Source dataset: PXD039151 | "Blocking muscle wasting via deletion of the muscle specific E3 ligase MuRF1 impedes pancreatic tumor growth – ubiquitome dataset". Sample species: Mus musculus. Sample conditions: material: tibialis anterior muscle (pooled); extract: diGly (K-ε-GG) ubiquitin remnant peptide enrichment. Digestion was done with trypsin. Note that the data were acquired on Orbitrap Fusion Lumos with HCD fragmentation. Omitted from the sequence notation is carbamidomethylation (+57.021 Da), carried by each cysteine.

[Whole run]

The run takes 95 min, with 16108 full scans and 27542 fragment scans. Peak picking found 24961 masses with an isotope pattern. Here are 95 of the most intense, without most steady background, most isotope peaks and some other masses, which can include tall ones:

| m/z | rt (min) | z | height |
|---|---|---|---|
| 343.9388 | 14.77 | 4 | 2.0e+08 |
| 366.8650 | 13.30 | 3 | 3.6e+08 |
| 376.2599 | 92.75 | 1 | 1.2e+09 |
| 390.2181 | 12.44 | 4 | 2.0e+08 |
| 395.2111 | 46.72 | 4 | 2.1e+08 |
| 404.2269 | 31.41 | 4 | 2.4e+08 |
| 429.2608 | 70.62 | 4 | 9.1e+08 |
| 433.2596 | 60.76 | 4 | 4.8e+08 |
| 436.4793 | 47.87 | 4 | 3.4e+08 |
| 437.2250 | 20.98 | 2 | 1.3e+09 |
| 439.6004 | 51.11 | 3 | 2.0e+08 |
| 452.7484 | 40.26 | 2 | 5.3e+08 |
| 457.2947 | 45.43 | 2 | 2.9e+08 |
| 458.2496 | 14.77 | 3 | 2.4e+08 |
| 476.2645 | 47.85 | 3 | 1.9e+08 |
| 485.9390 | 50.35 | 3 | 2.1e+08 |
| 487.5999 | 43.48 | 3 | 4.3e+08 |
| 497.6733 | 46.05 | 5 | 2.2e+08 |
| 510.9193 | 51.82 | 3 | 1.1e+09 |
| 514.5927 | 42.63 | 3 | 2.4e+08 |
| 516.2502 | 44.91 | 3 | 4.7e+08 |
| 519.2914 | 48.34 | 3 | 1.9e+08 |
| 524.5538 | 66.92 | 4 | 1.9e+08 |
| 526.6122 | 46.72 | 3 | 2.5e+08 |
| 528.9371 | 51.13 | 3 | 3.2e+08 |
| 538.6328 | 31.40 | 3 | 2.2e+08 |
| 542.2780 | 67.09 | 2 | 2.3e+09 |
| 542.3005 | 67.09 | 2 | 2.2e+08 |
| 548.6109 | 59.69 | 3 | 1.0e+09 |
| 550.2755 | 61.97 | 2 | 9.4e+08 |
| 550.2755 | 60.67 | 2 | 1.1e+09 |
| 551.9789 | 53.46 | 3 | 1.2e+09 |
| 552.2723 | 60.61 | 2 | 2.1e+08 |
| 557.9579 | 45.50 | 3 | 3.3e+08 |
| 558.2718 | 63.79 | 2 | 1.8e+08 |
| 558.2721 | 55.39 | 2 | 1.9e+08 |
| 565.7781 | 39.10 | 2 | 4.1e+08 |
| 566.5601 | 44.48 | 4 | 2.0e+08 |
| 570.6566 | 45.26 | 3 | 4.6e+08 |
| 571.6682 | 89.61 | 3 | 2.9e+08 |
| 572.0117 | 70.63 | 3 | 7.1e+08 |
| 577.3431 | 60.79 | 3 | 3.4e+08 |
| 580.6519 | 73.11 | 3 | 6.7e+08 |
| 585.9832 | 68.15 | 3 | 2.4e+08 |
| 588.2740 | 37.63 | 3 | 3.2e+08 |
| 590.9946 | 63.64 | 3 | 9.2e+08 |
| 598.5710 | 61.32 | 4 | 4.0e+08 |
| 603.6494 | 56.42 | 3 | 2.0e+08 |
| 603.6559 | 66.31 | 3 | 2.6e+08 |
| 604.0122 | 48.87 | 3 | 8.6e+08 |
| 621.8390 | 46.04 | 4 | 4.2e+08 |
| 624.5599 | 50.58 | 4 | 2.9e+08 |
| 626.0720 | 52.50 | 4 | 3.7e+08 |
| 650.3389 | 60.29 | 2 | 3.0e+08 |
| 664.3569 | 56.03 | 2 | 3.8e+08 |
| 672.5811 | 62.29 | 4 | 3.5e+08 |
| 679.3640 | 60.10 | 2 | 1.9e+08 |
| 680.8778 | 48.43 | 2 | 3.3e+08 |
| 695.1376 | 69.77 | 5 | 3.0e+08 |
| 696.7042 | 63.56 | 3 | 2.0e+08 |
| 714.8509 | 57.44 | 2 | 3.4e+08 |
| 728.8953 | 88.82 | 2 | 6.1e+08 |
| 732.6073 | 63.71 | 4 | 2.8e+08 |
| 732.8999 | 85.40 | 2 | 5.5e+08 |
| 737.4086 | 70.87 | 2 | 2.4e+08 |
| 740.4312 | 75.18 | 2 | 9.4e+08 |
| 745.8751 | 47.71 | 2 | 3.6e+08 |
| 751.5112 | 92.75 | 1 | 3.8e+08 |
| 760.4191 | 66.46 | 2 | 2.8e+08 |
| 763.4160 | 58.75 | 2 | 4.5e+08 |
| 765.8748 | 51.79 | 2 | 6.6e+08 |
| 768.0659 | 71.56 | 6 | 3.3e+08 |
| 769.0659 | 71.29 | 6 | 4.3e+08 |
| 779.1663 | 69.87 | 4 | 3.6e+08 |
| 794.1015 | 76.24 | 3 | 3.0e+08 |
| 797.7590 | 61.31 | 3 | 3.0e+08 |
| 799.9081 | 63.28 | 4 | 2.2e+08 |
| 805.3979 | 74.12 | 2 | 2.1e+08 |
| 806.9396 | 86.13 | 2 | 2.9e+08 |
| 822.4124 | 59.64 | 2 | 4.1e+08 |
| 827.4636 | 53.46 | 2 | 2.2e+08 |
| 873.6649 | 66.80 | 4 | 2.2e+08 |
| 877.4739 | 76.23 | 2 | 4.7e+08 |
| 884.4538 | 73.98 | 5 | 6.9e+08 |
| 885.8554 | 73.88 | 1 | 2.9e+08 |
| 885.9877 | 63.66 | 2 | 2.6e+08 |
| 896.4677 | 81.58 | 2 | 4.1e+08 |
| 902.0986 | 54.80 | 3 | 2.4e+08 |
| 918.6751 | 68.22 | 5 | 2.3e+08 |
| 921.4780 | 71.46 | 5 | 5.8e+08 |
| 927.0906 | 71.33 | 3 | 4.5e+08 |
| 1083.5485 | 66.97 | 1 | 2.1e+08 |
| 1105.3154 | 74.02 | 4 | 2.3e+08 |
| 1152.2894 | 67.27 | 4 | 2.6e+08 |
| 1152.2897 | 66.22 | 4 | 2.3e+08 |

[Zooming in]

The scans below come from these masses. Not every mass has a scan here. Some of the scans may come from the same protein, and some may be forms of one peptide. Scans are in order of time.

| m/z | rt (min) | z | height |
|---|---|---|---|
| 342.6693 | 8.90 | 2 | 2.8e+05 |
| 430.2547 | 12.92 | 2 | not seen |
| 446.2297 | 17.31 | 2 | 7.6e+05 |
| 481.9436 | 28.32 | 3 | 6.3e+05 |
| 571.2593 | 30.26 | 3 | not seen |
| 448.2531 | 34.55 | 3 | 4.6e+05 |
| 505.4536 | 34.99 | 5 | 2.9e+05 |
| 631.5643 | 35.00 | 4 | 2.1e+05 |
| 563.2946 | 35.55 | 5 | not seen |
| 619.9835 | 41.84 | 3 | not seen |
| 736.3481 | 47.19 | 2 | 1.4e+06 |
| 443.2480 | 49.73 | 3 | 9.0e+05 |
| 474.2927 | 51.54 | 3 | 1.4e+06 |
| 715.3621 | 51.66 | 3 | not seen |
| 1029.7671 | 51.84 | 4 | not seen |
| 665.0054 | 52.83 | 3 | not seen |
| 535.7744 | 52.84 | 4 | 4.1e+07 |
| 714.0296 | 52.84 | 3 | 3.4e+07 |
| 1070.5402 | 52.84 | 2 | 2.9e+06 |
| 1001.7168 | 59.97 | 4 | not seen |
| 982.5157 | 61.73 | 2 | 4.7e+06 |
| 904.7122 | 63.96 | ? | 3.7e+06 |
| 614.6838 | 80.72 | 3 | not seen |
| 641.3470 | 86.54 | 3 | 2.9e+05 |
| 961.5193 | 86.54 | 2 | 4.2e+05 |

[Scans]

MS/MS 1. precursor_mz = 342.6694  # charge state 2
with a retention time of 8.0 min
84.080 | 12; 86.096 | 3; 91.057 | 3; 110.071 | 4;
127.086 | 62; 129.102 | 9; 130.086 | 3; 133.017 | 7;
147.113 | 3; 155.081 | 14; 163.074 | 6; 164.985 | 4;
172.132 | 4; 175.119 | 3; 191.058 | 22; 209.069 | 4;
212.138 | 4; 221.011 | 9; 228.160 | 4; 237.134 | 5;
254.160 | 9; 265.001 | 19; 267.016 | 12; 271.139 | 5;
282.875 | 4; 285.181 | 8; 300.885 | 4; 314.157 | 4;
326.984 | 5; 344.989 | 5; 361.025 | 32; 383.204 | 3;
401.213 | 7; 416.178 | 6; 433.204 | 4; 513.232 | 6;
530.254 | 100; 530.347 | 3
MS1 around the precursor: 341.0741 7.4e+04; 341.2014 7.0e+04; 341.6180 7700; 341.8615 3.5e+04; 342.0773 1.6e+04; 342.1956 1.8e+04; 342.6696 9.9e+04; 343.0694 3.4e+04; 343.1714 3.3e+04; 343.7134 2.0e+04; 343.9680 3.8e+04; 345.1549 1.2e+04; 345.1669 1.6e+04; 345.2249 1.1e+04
Annotated peaks: 147.11 = y1 +K, 433.20 = y4 +DGN, 530.25 = y5 +P, 155.08 = b2 +PG, 129.10 = y1-H2O, 130.09 = y1-NH3, 416.18 = y4-NH3, 513.23 = y5-NH3, 127.09 = a2, 84.08 = Imm-K-NH3
Rank 1: PGPDGNK - leaning

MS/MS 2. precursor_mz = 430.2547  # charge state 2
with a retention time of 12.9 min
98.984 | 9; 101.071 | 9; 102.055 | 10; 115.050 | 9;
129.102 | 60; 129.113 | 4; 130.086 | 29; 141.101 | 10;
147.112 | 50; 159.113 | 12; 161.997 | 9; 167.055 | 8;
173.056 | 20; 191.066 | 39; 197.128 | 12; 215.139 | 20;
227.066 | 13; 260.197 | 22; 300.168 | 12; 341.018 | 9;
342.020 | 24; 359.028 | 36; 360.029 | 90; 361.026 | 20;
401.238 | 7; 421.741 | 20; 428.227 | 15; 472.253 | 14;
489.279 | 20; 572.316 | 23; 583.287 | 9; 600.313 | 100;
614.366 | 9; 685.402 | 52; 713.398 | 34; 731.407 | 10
Annotated peaks: -
Rank 1: not identified

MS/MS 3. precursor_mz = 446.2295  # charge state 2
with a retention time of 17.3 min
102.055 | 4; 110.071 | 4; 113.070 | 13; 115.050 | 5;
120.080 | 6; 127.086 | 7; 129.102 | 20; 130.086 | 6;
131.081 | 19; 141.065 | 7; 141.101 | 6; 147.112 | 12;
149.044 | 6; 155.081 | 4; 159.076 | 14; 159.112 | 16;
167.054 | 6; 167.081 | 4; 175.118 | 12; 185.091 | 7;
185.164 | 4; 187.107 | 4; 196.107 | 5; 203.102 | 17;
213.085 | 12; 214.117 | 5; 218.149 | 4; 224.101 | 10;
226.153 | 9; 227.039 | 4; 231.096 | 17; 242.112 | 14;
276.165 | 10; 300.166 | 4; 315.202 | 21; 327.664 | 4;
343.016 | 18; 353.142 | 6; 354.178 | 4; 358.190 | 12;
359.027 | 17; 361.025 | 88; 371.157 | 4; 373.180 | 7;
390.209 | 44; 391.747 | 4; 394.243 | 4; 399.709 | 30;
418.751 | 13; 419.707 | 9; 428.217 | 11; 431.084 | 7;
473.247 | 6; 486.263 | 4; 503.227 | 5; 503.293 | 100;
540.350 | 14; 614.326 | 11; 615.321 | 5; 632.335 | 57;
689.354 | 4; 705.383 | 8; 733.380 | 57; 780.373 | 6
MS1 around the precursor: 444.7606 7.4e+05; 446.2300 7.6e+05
Annotated peaks: 175.12 = y1 +R, 276.17 = y2 +T, 390.21 = y3 +N, 503.29 = y4 +L, 632.34 = y5 +E, 733.38 = y6 +T, 159.08 = b2 +GT, 373.18 = y3-NH3, 486.26 = y4-NH3, 614.33 = y5-H2O, 358.19 = y6-H2O 2+, 141.07 = b2-H2O, 242.11 = b3-H2O, 371.16 = b4-H2O, 131.08 = a2, 185.09 = int(TT-H2O), 203.10 = int(TT), 213.09 = int(TE-H2O), 231.10 = int(TE), 102.06 = Imm-E
Rank 1: GTTELNTR - confident

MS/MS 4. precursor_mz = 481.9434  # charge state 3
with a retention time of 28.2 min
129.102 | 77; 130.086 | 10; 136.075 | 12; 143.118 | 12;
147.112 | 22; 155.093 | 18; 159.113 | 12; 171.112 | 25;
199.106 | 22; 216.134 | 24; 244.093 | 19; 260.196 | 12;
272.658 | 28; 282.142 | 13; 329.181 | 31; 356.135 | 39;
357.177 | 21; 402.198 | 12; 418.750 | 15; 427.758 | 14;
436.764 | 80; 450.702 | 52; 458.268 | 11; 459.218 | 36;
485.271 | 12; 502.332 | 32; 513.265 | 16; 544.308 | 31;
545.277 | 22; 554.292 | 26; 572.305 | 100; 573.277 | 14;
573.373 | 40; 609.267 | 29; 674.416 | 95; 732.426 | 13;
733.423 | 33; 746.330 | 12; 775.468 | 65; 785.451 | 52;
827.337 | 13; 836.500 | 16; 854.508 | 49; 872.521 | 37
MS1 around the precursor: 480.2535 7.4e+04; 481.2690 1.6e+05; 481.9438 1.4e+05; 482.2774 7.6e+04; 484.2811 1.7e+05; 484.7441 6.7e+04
Annotated peaks: 147.11 = y1 +K, 260.20 = y2 +L, 502.33 = y3 +K(gg), 573.37 = y4 +A, 674.42 = y5 +T, 775.47 = y6 +T, 872.52 = y7 +P, 436.76 = y7 2+, 216.13 = b2 +SK, 402.20 = b4 +GE, 459.22 = b5 +G, 572.31 = b6 +I, 129.10 = y1-H2O, 130.09 = y1-NH3, 854.51 = y7-H2O, 427.76 = y7-H2O 2+, 199.11 = b2-NH3, 554.29 = b6-H2O, 544.31 = a6, 143.12 = int(GI-CO), 171.11 = int(GI), 244.09 = int(GEG), 357.18 = int(GEGI)
Rank 1: SKGEGIPTTAK(gg)LK - confident

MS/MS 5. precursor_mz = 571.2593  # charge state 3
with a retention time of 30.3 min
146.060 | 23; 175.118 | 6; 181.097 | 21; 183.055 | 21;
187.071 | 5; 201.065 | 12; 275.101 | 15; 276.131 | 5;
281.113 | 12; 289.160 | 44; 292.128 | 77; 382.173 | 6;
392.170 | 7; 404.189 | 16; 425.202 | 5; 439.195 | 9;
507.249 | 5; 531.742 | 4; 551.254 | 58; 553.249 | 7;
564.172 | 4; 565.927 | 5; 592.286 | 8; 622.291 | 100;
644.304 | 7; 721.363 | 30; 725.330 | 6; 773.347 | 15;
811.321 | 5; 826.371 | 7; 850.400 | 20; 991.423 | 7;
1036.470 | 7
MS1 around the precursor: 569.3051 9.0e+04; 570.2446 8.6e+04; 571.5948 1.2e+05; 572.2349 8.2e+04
Annotated peaks: -
Rank 1: no reliable match

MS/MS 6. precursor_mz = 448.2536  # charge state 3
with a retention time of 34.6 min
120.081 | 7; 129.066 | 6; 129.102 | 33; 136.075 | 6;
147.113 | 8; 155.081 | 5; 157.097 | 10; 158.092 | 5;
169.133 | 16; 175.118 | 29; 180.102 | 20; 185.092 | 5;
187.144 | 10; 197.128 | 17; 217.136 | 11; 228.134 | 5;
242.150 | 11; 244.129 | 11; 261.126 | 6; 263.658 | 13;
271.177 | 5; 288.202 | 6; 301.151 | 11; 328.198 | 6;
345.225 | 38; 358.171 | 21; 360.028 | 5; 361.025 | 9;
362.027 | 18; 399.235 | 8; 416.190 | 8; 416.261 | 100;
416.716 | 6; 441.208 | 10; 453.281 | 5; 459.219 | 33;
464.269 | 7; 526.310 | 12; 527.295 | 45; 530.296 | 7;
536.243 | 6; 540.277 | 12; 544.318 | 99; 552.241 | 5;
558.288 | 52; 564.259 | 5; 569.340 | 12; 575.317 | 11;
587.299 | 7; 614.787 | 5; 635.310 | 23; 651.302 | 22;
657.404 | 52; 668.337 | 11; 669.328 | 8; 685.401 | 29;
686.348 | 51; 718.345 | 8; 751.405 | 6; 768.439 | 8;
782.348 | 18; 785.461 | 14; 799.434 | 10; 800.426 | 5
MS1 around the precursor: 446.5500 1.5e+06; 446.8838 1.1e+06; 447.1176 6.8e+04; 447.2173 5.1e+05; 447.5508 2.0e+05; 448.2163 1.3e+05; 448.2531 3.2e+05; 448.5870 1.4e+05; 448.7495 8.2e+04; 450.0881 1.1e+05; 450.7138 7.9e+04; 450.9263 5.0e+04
Annotated peaks: 175.12 = y1 +R, 288.20 = y2 +L, 345.23 = y3 +G, 416.26 = y4 +A, 544.32 = y5 +Q, 657.40 = y6 +I, 785.46 = y7 +Q, 358.17 = b2 +K(gg)D, 459.22 = b3 +T, 558.29 = b4 +V, 686.35 = b5 +Q, 799.43 = b6 +I, 158.09 = y1-NH3, 271.18 = y2-NH3, 328.20 = y3-NH3, 399.24 = y4-NH3, 527.30 = y5-NH3, 768.44 = y7-NH3, 441.21 = b3-H2O, 540.28 = b4-H2O, 668.34 = b5-H2O, 530.30 = a4, 129.07 = int(AG), 228.13 = int(VQ), 242.15 = int(QI)
Rank 1: K(gg)DTVQIQAGLR - confident

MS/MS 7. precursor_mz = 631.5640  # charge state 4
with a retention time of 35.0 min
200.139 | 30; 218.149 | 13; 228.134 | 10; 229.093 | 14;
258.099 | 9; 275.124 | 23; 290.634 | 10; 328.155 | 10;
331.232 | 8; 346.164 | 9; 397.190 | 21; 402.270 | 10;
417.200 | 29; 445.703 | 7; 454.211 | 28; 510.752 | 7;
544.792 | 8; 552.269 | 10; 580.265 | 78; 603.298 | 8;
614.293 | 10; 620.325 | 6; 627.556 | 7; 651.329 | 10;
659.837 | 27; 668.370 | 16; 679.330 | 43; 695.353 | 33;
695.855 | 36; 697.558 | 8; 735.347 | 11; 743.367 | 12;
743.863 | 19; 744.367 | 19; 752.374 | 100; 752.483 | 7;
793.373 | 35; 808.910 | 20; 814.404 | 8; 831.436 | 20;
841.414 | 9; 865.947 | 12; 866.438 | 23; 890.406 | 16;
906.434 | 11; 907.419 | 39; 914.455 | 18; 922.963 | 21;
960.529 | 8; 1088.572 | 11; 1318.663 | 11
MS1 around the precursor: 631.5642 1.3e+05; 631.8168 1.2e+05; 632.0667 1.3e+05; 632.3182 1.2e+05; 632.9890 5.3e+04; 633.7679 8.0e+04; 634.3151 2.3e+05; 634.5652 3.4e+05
Annotated peaks: 218.15 = y2 +AK, 331.23 = y3 +L, 402.27 = y4 +A, 668.37 = y6 +HE, 831.44 = y7 +Y, 1088.57 = y9 +EK, 544.79 = y9 2+, 1318.66 = y11 +TE, 659.84 = y11 2+, 695.35 = y12 2+ +A, 752.37 = y13 2+ +N, 808.91 = y14 2+ +L, 865.95 = y15 2+ +N, 922.96 = y16 2+ +N, 275.12 = b2 +HH, 346.16 = b3 +A, 417.20 = b4 +A, 580.27 = b5 +Y, 290.63 = b5 2+, 679.33 = b6 +V, 793.37 = b7 +N, 397.19 = b7 2+, 907.42 = b8 +N, 454.21 = b8 2+, 510.75 = b9 2+ +L, 603.30 = b11 2+ +NA, 200.14 = y2-H2O, 814.40 = y7-NH3, 651.33 = y11-NH3 2+, 743.37 = y13-H2O 2+, 743.86 = y13-NH3 2+, 914.46 = y16-NH3 2+, 328.16 = b3-H2O, 445.70 = b8-NH3 2+, 552.27 = a5, 228.13 = int(NL), 229.09 = int(NN), 695.86 = y12 2+ M+1, 744.37 = y13-NH3 2+ M+1
Rank 1: HHAAYVNNLNATEEKYHEALAK - confident

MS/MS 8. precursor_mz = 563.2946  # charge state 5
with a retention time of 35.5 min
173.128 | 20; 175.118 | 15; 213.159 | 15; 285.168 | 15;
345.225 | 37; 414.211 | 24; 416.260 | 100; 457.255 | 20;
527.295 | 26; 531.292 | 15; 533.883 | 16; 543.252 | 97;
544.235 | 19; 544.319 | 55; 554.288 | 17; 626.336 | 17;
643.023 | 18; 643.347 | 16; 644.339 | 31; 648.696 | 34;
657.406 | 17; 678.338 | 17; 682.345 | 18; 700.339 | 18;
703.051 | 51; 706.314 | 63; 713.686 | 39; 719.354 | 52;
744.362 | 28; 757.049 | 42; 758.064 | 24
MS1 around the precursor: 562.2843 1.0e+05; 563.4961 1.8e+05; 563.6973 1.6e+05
Annotated peaks: 175.12 = y1 +R, 345.23 = y3 +GL, 416.26 = y4 +A, 544.32 = y5 +Q, 657.41 = y6 +I, 648.70 = y16 3+, 703.05 = y17 3+ +Y, 285.17 = b2 +RQ, 414.21 = b3 +E, 543.25 = b4 +E, 706.31 = b5 +Y, 719.35 = b16 3+, 757.05 = b17 3+ +I, 527.30 = y5-NH3
Rank 1: RQEEYYGYRPK(gg)KDTVQIQAGLR - tentative / RQEEYYGYRPKK(gg)DTVQIQAGLR - tentative
Too few site-determining ions to place the modification firmly.

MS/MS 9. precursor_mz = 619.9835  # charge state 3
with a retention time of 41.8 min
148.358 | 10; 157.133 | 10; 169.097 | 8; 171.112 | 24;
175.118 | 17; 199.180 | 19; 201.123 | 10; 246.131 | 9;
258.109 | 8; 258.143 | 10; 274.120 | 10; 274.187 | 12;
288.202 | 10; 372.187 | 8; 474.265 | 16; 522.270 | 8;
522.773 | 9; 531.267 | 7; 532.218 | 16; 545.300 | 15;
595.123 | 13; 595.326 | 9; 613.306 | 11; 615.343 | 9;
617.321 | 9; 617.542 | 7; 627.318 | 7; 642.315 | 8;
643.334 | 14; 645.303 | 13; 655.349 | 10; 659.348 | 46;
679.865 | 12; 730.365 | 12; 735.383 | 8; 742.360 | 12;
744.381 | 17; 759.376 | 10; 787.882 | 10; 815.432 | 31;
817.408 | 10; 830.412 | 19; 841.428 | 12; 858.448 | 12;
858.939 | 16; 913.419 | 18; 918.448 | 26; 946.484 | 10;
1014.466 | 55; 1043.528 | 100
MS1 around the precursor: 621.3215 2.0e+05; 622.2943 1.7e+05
Annotated peaks: 175.12 = y1 +R, 274.19 = y2 +V, 474.27 = y4 +AE, 545.30 = y5 +A, 659.35 = y6 +N, 815.43 = y8 +GV, 946.48 = y9 +M, 1043.53 = y10 +P, 522.27 = y10 2+, 643.33 = y11 2+ +K(gg), 787.88 = y13 2+ +CE, 171.11 = b2 +AV, 642.32 = y6-NH3, 532.22 = int(CEK(gg)), 645.30 = int(LCEK(gg)), 522.77 = y10 2+ M+1
Rank 1: AVLCEK(gg)PMGVNAAEVR - confident

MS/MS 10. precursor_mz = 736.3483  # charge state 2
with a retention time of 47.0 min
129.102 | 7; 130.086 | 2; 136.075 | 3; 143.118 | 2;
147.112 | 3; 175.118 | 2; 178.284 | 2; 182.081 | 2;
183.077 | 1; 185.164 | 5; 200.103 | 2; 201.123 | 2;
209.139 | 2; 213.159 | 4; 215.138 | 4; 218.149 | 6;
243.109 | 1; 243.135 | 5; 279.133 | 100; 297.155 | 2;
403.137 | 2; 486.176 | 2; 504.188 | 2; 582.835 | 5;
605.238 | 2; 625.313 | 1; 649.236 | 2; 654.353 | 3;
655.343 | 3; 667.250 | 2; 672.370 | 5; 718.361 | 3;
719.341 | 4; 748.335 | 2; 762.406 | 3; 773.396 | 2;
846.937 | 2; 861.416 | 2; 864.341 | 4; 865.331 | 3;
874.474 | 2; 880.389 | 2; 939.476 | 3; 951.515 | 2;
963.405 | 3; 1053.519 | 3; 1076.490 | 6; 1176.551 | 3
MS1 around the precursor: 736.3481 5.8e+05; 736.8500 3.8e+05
Annotated peaks: -
Rank 1: not identified

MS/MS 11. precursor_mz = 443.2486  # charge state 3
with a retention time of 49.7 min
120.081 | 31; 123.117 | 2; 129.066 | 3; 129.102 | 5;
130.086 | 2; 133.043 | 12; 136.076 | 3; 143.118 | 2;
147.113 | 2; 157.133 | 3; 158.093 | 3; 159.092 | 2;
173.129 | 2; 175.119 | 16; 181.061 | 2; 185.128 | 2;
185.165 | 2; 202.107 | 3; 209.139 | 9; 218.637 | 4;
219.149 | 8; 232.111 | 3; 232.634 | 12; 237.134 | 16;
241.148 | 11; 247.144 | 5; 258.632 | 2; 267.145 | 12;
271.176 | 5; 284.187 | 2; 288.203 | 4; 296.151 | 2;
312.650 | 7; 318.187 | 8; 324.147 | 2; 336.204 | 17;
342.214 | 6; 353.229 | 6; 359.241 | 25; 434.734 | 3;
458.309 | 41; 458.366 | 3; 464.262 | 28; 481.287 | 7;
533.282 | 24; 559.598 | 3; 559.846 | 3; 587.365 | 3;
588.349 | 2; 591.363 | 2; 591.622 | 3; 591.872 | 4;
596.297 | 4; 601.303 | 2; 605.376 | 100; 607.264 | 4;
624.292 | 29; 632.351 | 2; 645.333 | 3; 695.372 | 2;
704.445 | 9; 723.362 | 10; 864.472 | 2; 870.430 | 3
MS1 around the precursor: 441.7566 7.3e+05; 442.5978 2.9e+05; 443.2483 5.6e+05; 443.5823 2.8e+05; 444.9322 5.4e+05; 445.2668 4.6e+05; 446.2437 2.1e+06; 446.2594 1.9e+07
Annotated peaks: 175.12 = y1 +R, 288.20 = y2 +I, 359.24 = y3 +A, 458.31 = y4 +V, 605.38 = y5 +F, 704.45 = y6 +V, 864.47 = y7 +C, 237.13 = b2 +HV, 336.20 = b3 +V, 464.26 = b4 +Q, 232.63 = b4 2+, 624.29 = b5 +C, 312.65 = b5 2+, 723.36 = b6 +V, 870.43 = b7 +F, 158.09 = y1-NH3, 271.18 = y2-NH3, 342.21 = y3-NH3, 588.35 = y5-NH3, 607.26 = b5-NH3, 209.14 = a2, 596.30 = a5, 157.13 = int(AI-CO), 185.13 = int(AI), 219.15 = int(VF-CO), 247.14 = int(VF), 120.08 = Imm-F, 133.04 = Imm-C(cam)
Rank 1: HVVQCVFVAIR - confident

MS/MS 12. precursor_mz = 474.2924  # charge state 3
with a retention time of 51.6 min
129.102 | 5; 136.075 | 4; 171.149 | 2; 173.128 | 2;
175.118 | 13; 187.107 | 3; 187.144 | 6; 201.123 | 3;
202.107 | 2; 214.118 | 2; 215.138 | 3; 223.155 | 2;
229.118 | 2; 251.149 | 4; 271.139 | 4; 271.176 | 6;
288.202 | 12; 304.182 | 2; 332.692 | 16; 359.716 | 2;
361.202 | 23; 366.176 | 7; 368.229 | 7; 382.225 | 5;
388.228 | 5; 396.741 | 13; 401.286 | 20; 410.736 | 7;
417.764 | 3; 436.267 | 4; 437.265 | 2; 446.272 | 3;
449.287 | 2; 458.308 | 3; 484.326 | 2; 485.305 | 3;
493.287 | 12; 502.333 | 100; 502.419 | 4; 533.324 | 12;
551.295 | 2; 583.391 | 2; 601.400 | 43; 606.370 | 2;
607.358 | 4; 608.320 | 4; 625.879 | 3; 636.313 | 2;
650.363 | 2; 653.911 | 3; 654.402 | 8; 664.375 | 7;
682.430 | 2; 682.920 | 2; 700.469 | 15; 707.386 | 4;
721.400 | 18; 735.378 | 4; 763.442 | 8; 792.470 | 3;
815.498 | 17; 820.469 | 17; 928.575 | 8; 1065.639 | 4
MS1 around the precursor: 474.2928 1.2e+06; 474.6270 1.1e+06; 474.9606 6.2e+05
Annotated peaks: 175.12 = y1 +R, 288.20 = y2 +L, 401.29 = y3 +L, 502.33 = y4 +T, 601.40 = y5 +V, 700.47 = y6 +V, 815.50 = y7 +D, 928.58 = y8 +L, 1065.64 = y9 +H, 533.32 = y9 2+, 493.29 = b3 +IK(gg)H, 606.37 = b4 +L, 721.40 = b5 +D, 361.20 = b5 2+, 820.47 = b6 +V, 410.74 = b6 2+, 271.18 = y2-NH3, 484.33 = y4-H2O, 485.31 = y4-NH3, 583.39 = y5-H2O, 792.47 = a6, 173.13 = int(VT-CO), 187.14 = int(TL-CO), 201.12 = int(VT), 215.14 = int(TL), 223.16 = int(HL-CO), 229.12 = int(LD), 251.15 = int(HL), 366.18 = int(HLD)
Rank 1: IK(gg)HLDVVTLLR - confident

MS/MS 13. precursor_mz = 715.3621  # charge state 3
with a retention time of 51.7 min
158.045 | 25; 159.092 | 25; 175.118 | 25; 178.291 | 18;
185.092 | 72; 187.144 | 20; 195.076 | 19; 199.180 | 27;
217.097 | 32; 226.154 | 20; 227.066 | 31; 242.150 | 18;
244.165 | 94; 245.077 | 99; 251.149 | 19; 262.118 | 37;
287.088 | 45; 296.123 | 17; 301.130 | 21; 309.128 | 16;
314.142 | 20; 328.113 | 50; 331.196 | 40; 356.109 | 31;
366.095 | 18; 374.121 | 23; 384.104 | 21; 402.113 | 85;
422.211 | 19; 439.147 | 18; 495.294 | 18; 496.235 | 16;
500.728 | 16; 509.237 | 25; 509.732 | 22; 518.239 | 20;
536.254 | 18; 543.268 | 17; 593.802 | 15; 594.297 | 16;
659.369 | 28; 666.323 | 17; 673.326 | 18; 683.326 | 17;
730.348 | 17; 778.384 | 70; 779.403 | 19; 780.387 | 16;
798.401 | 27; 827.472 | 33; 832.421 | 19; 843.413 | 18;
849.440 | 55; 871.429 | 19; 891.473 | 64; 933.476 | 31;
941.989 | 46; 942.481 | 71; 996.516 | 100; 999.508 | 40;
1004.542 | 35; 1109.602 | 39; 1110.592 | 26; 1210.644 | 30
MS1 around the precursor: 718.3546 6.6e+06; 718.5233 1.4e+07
Annotated peaks: 244.17 = y2 +PK, 331.20 = y3 +S, 659.37 = y6 +TNL, 849.44 = y7 +W(kyn), 996.52 = y8 +F, 1109.60 = y9 +I, 1210.64 = y10 +T, 941.99 = y17 2+, 262.12 = b2 +FN, 683.33 = b7, 518.24 = b10 2+ +NHT, 226.15 = y2-H2O, 832.42 = y7-NH3, 779.40 = y13-NH3 2+, 933.48 = y17-NH3 2+, 301.13 = b3-H2O, 509.24 = b10-H2O 2+, 509.73 = b10-NH3 2+, 309.13 = int(GGGH), 422.21 = int(GHIN), 159.09 = Imm-W
Rank 1: FNGGGHINHTIFW(kyn)TNLSPK - fairly confident

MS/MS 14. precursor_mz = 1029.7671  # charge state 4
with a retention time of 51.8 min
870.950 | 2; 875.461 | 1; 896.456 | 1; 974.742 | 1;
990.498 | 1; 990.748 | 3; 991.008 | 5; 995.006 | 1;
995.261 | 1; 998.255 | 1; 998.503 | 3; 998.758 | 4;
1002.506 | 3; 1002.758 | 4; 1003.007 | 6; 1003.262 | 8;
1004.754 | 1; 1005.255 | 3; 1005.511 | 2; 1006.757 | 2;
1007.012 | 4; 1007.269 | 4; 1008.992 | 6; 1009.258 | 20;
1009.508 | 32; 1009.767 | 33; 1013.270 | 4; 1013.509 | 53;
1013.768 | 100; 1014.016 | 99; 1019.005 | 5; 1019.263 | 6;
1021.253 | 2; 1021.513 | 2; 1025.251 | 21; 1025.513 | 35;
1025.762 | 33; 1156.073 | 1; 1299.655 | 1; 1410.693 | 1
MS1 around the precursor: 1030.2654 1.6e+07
Annotated peaks: -
Rank 1: no confident match

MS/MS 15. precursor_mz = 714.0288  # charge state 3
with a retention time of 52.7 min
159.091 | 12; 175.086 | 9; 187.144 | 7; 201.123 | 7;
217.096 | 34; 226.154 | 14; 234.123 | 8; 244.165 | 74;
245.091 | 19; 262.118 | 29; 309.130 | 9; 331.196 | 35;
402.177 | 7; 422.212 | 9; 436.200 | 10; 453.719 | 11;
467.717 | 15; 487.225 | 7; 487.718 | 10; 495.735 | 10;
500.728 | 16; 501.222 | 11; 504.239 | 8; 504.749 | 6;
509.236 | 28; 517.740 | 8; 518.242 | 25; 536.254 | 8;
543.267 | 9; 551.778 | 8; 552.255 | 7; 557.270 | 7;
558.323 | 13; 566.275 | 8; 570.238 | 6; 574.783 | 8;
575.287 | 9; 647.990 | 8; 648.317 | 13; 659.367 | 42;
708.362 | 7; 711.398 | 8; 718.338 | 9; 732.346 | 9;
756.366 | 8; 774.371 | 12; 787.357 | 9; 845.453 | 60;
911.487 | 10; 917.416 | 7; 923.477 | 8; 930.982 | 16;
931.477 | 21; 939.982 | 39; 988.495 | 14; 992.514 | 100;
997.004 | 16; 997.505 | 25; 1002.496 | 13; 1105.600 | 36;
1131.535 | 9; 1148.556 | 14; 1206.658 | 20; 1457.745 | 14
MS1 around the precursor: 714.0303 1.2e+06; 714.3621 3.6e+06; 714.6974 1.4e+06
Against scan 13, this peptide measures about 4.00 Da lighter. Shared peaks include scan 13's b2, b10 2+, y2, y3 and y6. Moved by the same mass, divided by the ion's charge: that scan's y7 to 845.45, y8 to 992.51, y9 to 1105.60, y10 to 1206.66, y17 2+ to 939.98.
Annotated peaks: 244.17 = y2 +PK, 331.20 = y3 +S, 558.32 = y5 +NL, 659.37 = y6 +T, 845.45 = y7 +W, 992.51 = y8 +F, 1105.60 = y9 +I, 1206.66 = y10 +T, 1457.75 = y12 +NH, 939.98 = y17 2+, 997.00 = y18 2+ +N, 262.12 = b2 +FN, 570.24 = b6, 467.72 = b9 2+ +INH, 518.24 = b10 2+ +T, 1148.56 = b11 +I, 574.78 = b11 2+, 648.32 = b12 2+ +F, 226.15 = y2-H2O, 930.98 = y17-H2O 2+, 931.48 = y17-NH3 2+, 245.09 = b2-NH3, 509.24 = b10-H2O 2+, 1131.54 = b11-NH3, 566.28 = b11-NH3 2+, 732.35 = b13-H2O 2+, 234.12 = a2, 201.12 = int(LS), 309.13 = int(GGGH), 402.18 = int(WTN), 422.21 = int(GHIN), 159.09 = Imm-W, 575.29 = b11 2+ M+1, 997.51 = y18 2+ M+1
Rank 1: FNGGGHINHTIFWTNLSPK - confident

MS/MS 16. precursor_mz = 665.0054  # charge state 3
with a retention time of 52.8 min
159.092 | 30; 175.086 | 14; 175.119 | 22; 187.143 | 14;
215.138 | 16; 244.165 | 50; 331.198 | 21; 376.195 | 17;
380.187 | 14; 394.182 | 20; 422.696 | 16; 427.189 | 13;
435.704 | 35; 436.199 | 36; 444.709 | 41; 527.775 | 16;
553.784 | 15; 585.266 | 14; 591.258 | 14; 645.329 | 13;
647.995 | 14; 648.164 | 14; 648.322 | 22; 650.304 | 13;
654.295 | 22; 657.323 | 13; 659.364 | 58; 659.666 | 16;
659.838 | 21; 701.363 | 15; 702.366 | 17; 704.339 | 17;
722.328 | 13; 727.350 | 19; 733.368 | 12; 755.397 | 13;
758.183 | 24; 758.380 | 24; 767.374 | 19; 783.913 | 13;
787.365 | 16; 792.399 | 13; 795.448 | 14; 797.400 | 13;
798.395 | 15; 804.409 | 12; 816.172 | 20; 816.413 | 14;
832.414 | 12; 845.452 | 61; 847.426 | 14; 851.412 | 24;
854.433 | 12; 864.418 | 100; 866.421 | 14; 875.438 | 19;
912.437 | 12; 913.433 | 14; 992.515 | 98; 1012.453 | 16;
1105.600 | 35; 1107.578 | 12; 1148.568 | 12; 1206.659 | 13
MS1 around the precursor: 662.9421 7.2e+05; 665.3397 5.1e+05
Relative to scan 15, the neutral mass is about 147.07 Da lighter. Recurring here: scan 15's y2, y3, y6, y7, y8, y9 and y10. Shifted by that mass, divided by the ion's charge: scan 15's b9 2+ to 394.18 (b8 2+ here), b10 2+ to 444.71 (b9 2+ here).
Annotated peaks: 244.17 = y2 +PK, 331.20 = y3 +S, 659.36 = y6 +TNL, 845.45 = y7 +W, 992.52 = y8 +F, 1105.60 = y9 +I, 1206.66 = y10 +T, 650.30 = b7, 787.37 = b8 +H, 394.18 = b8 2+, 444.71 = b9 2+ +T, 1148.57 = b11 +IF, 875.44 = b16 2+, 435.70 = b9-H2O 2+, 436.20 = b9-NH3 2+, 866.42 = b16-H2O 2+, 187.14 = int(TI-CO), 215.14 = int(TI), 159.09 = Imm-W
Rank 1: NGGGHINHTIFWTNLSPK - fairly confident

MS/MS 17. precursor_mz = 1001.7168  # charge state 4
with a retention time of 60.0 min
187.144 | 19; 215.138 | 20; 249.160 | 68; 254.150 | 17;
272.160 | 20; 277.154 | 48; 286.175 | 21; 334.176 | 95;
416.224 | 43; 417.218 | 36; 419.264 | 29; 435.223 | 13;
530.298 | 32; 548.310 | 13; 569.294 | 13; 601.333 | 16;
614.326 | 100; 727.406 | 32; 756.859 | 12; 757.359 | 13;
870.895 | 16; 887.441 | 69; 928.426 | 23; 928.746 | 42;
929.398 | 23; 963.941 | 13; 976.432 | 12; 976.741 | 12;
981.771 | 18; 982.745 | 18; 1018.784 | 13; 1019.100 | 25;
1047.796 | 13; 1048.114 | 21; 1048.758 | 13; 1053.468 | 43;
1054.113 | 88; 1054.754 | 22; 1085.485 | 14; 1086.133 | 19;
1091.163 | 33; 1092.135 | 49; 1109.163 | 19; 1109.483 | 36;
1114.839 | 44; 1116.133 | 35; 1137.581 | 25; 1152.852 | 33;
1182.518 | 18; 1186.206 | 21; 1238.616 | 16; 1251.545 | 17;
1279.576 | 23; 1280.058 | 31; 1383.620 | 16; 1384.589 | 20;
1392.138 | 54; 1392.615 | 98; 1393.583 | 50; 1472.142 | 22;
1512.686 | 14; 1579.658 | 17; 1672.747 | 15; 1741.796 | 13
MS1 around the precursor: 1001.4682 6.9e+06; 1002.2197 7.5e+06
Annotated peaks: 416.22 = y4, 614.33 = y6 +PT, 727.41 = y7 +L, 887.44 = y8 +C, 1137.58 = y10 +HL, 569.29 = y10 2+, 1238.62 = y11 +T, 1512.69 = y14 +GGC, 756.86 = y14 2+, 870.90 = y16 2+ +NN, 963.94 = y18 2+ +SV, 1182.52 = y21 2+ +NYC, 1279.58 = y23 2+ +GH, 1392.14 = y25 2+ +PQ, 928.43 = y25 3+, 1472.14 = y26 2+ +C, 981.77 = y26 3+, 1579.66 = y28 2+ +SQ, 1053.47 = y28 3+, 1091.16 = y29 3+ +L, 1114.84 = y30 3+ +A, 1186.21 = y32 3+ +TI, 277.15 = b2 +LY, 334.18 = b3 +G, 548.31 = b5 +IT, 435.22 = y8-H2O 2+, 1383.62 = y25-NH3 2+, 530.30 = b5-H2O, 249.16 = a2, 187.14 = int(IT-CO), 215.14 = int(IT), 254.15 = int(GIT-H2O), 272.16 = int(GIT), 286.18 = int(TIA), 757.36 = y14 2+ M+1
Rank 1: LYGITIALSQCPQGHNYCSVNNGGCTHLCLPTPGSR isolated at M+1 - leaning

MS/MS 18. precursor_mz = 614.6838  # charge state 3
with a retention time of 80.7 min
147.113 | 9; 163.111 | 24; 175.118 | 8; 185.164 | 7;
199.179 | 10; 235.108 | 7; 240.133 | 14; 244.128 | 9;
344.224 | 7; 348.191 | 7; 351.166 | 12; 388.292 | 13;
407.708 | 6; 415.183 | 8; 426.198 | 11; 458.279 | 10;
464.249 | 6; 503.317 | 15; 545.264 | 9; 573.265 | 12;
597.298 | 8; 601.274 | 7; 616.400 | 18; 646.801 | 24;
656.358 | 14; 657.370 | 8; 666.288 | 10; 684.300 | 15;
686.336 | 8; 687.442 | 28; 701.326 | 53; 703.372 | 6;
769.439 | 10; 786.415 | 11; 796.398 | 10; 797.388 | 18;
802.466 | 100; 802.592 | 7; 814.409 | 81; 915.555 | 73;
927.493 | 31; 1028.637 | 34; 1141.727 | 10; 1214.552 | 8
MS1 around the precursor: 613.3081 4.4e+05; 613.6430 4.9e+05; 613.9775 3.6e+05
Annotated peaks: -
Rank 1: unassigned

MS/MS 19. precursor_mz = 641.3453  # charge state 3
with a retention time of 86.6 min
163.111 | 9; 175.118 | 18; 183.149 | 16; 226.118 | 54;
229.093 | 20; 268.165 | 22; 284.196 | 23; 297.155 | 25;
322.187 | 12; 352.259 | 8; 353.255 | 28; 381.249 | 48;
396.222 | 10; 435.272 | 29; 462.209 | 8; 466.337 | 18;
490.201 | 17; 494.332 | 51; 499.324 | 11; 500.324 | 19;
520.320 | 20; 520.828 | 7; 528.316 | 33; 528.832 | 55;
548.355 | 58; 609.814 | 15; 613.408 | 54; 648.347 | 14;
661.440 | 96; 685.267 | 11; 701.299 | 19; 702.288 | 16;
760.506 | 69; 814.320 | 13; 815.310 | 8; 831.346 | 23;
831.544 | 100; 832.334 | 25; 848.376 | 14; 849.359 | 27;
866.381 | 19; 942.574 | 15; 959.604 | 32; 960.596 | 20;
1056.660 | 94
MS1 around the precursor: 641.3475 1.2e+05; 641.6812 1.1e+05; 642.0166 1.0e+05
Annotated peaks: 175.12 = y1 +R, 322.19 = y2 +F, 435.27 = y3 +L, 548.36 = y4 +L, 661.44 = y5 +L, 760.51 = y6 +V, 831.54 = y7 +A, 959.60 = y8 +Q, 1056.66 = y9 +P, 528.83 = y9 2+, 229.09 = b2 +NN, 490.20 = b4 +NF, 866.38 = b7 +QTF, 942.57 = y8-NH3, 520.32 = y9-NH3 2+, 701.30 = b6-H2O, 702.29 = b6-NH3, 848.38 = b7-H2O, 849.36 = b7-NH3, 462.21 = a4, 226.12 = int(PQ), 284.20 = int(AVL), 297.16 = int(PQA), 396.22 = int(PQAV)
Rank 1: NNNFQTFPQAVLLLFR - confident

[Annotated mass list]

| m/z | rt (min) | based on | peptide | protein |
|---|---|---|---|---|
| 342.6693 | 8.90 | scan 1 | PGPDGNK (uncertain) | Col1a2, if the peptide is right |
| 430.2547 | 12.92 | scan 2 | not assigned | - |
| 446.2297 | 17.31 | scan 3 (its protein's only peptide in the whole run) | GTTELNTR | Abcb4 (rests on one peptide) |
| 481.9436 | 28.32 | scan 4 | SKGEGIPTTAK(gg)LK | Cacna1s |
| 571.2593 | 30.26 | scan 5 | not assigned | - |
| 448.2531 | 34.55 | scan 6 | K(gg)DTVQIQAGLR | Cacna1s |
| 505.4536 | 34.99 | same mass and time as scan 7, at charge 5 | HHAAYVNNLNATEEKYHEALAK | Sod2 |
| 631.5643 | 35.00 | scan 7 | HHAAYVNNLNATEEKYHEALAK | Sod2 |
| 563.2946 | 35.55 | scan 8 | RQEEYYGYRPK(gg)KDTVQIQAGLR (site uncertain) | Cacna1s |
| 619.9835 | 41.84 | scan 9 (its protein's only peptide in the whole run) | AVLCEK(gg)PMGVNAAEVR | Dhdh (rests on one peptide) |
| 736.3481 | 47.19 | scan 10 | not assigned | - |
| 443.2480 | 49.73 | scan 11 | HVVQCVFVAIR | Cacna1s (or a close relative) |
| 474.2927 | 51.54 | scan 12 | IK(gg)HLDVVTLLR | Cacna1s (or a close relative) |
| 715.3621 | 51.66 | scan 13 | FNGGGHINHTIFW(kyn)TNLSPK | Sod2 |
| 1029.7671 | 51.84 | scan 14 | not assigned | - |
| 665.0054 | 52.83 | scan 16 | NGGGHINHTIFWTNLSPK | Sod2 |
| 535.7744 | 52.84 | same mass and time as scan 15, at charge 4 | FNGGGHINHTIFWTNLSPK | Sod2 |
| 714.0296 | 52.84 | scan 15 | FNGGGHINHTIFWTNLSPK | Sod2 |
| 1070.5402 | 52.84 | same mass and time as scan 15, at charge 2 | FNGGGHINHTIFWTNLSPK | Sod2 |
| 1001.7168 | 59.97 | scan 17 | LYGITIALSQCPQGHNYCSVNNGGCTHLCLPTPGSR isolated at M+1 (uncertain) | Nid1, if the peptide is right |
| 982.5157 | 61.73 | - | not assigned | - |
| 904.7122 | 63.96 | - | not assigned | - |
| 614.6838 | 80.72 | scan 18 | not assigned | - |
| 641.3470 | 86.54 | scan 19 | NNNFQTFPQAVLLLFR | Cacna1s (or a close relative) |
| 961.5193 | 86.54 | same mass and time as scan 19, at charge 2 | NNNFQTFPQAVLLLFR | Cacna1s (or a close relative) |

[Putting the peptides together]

- Scans 4, 6, 8, 11, 12 and 19: 6 peptides of Voltage-dependent L-type calcium channel subunit alpha-1S (Cacna1s, Q02789). These scans cover residues 709-721, 916-926, 1303-1318, 1417-1427 and 1539-1560 of its 1852 residues. 3 of the peptides could also come from a close relative.
- Scans 7, 13, 15 and 16: 3 peptides of Superoxide dismutase [Mn], mitochondrial (Sod2, P09671). These scans cover residues 54-75 and 90-108 of its 222 residues.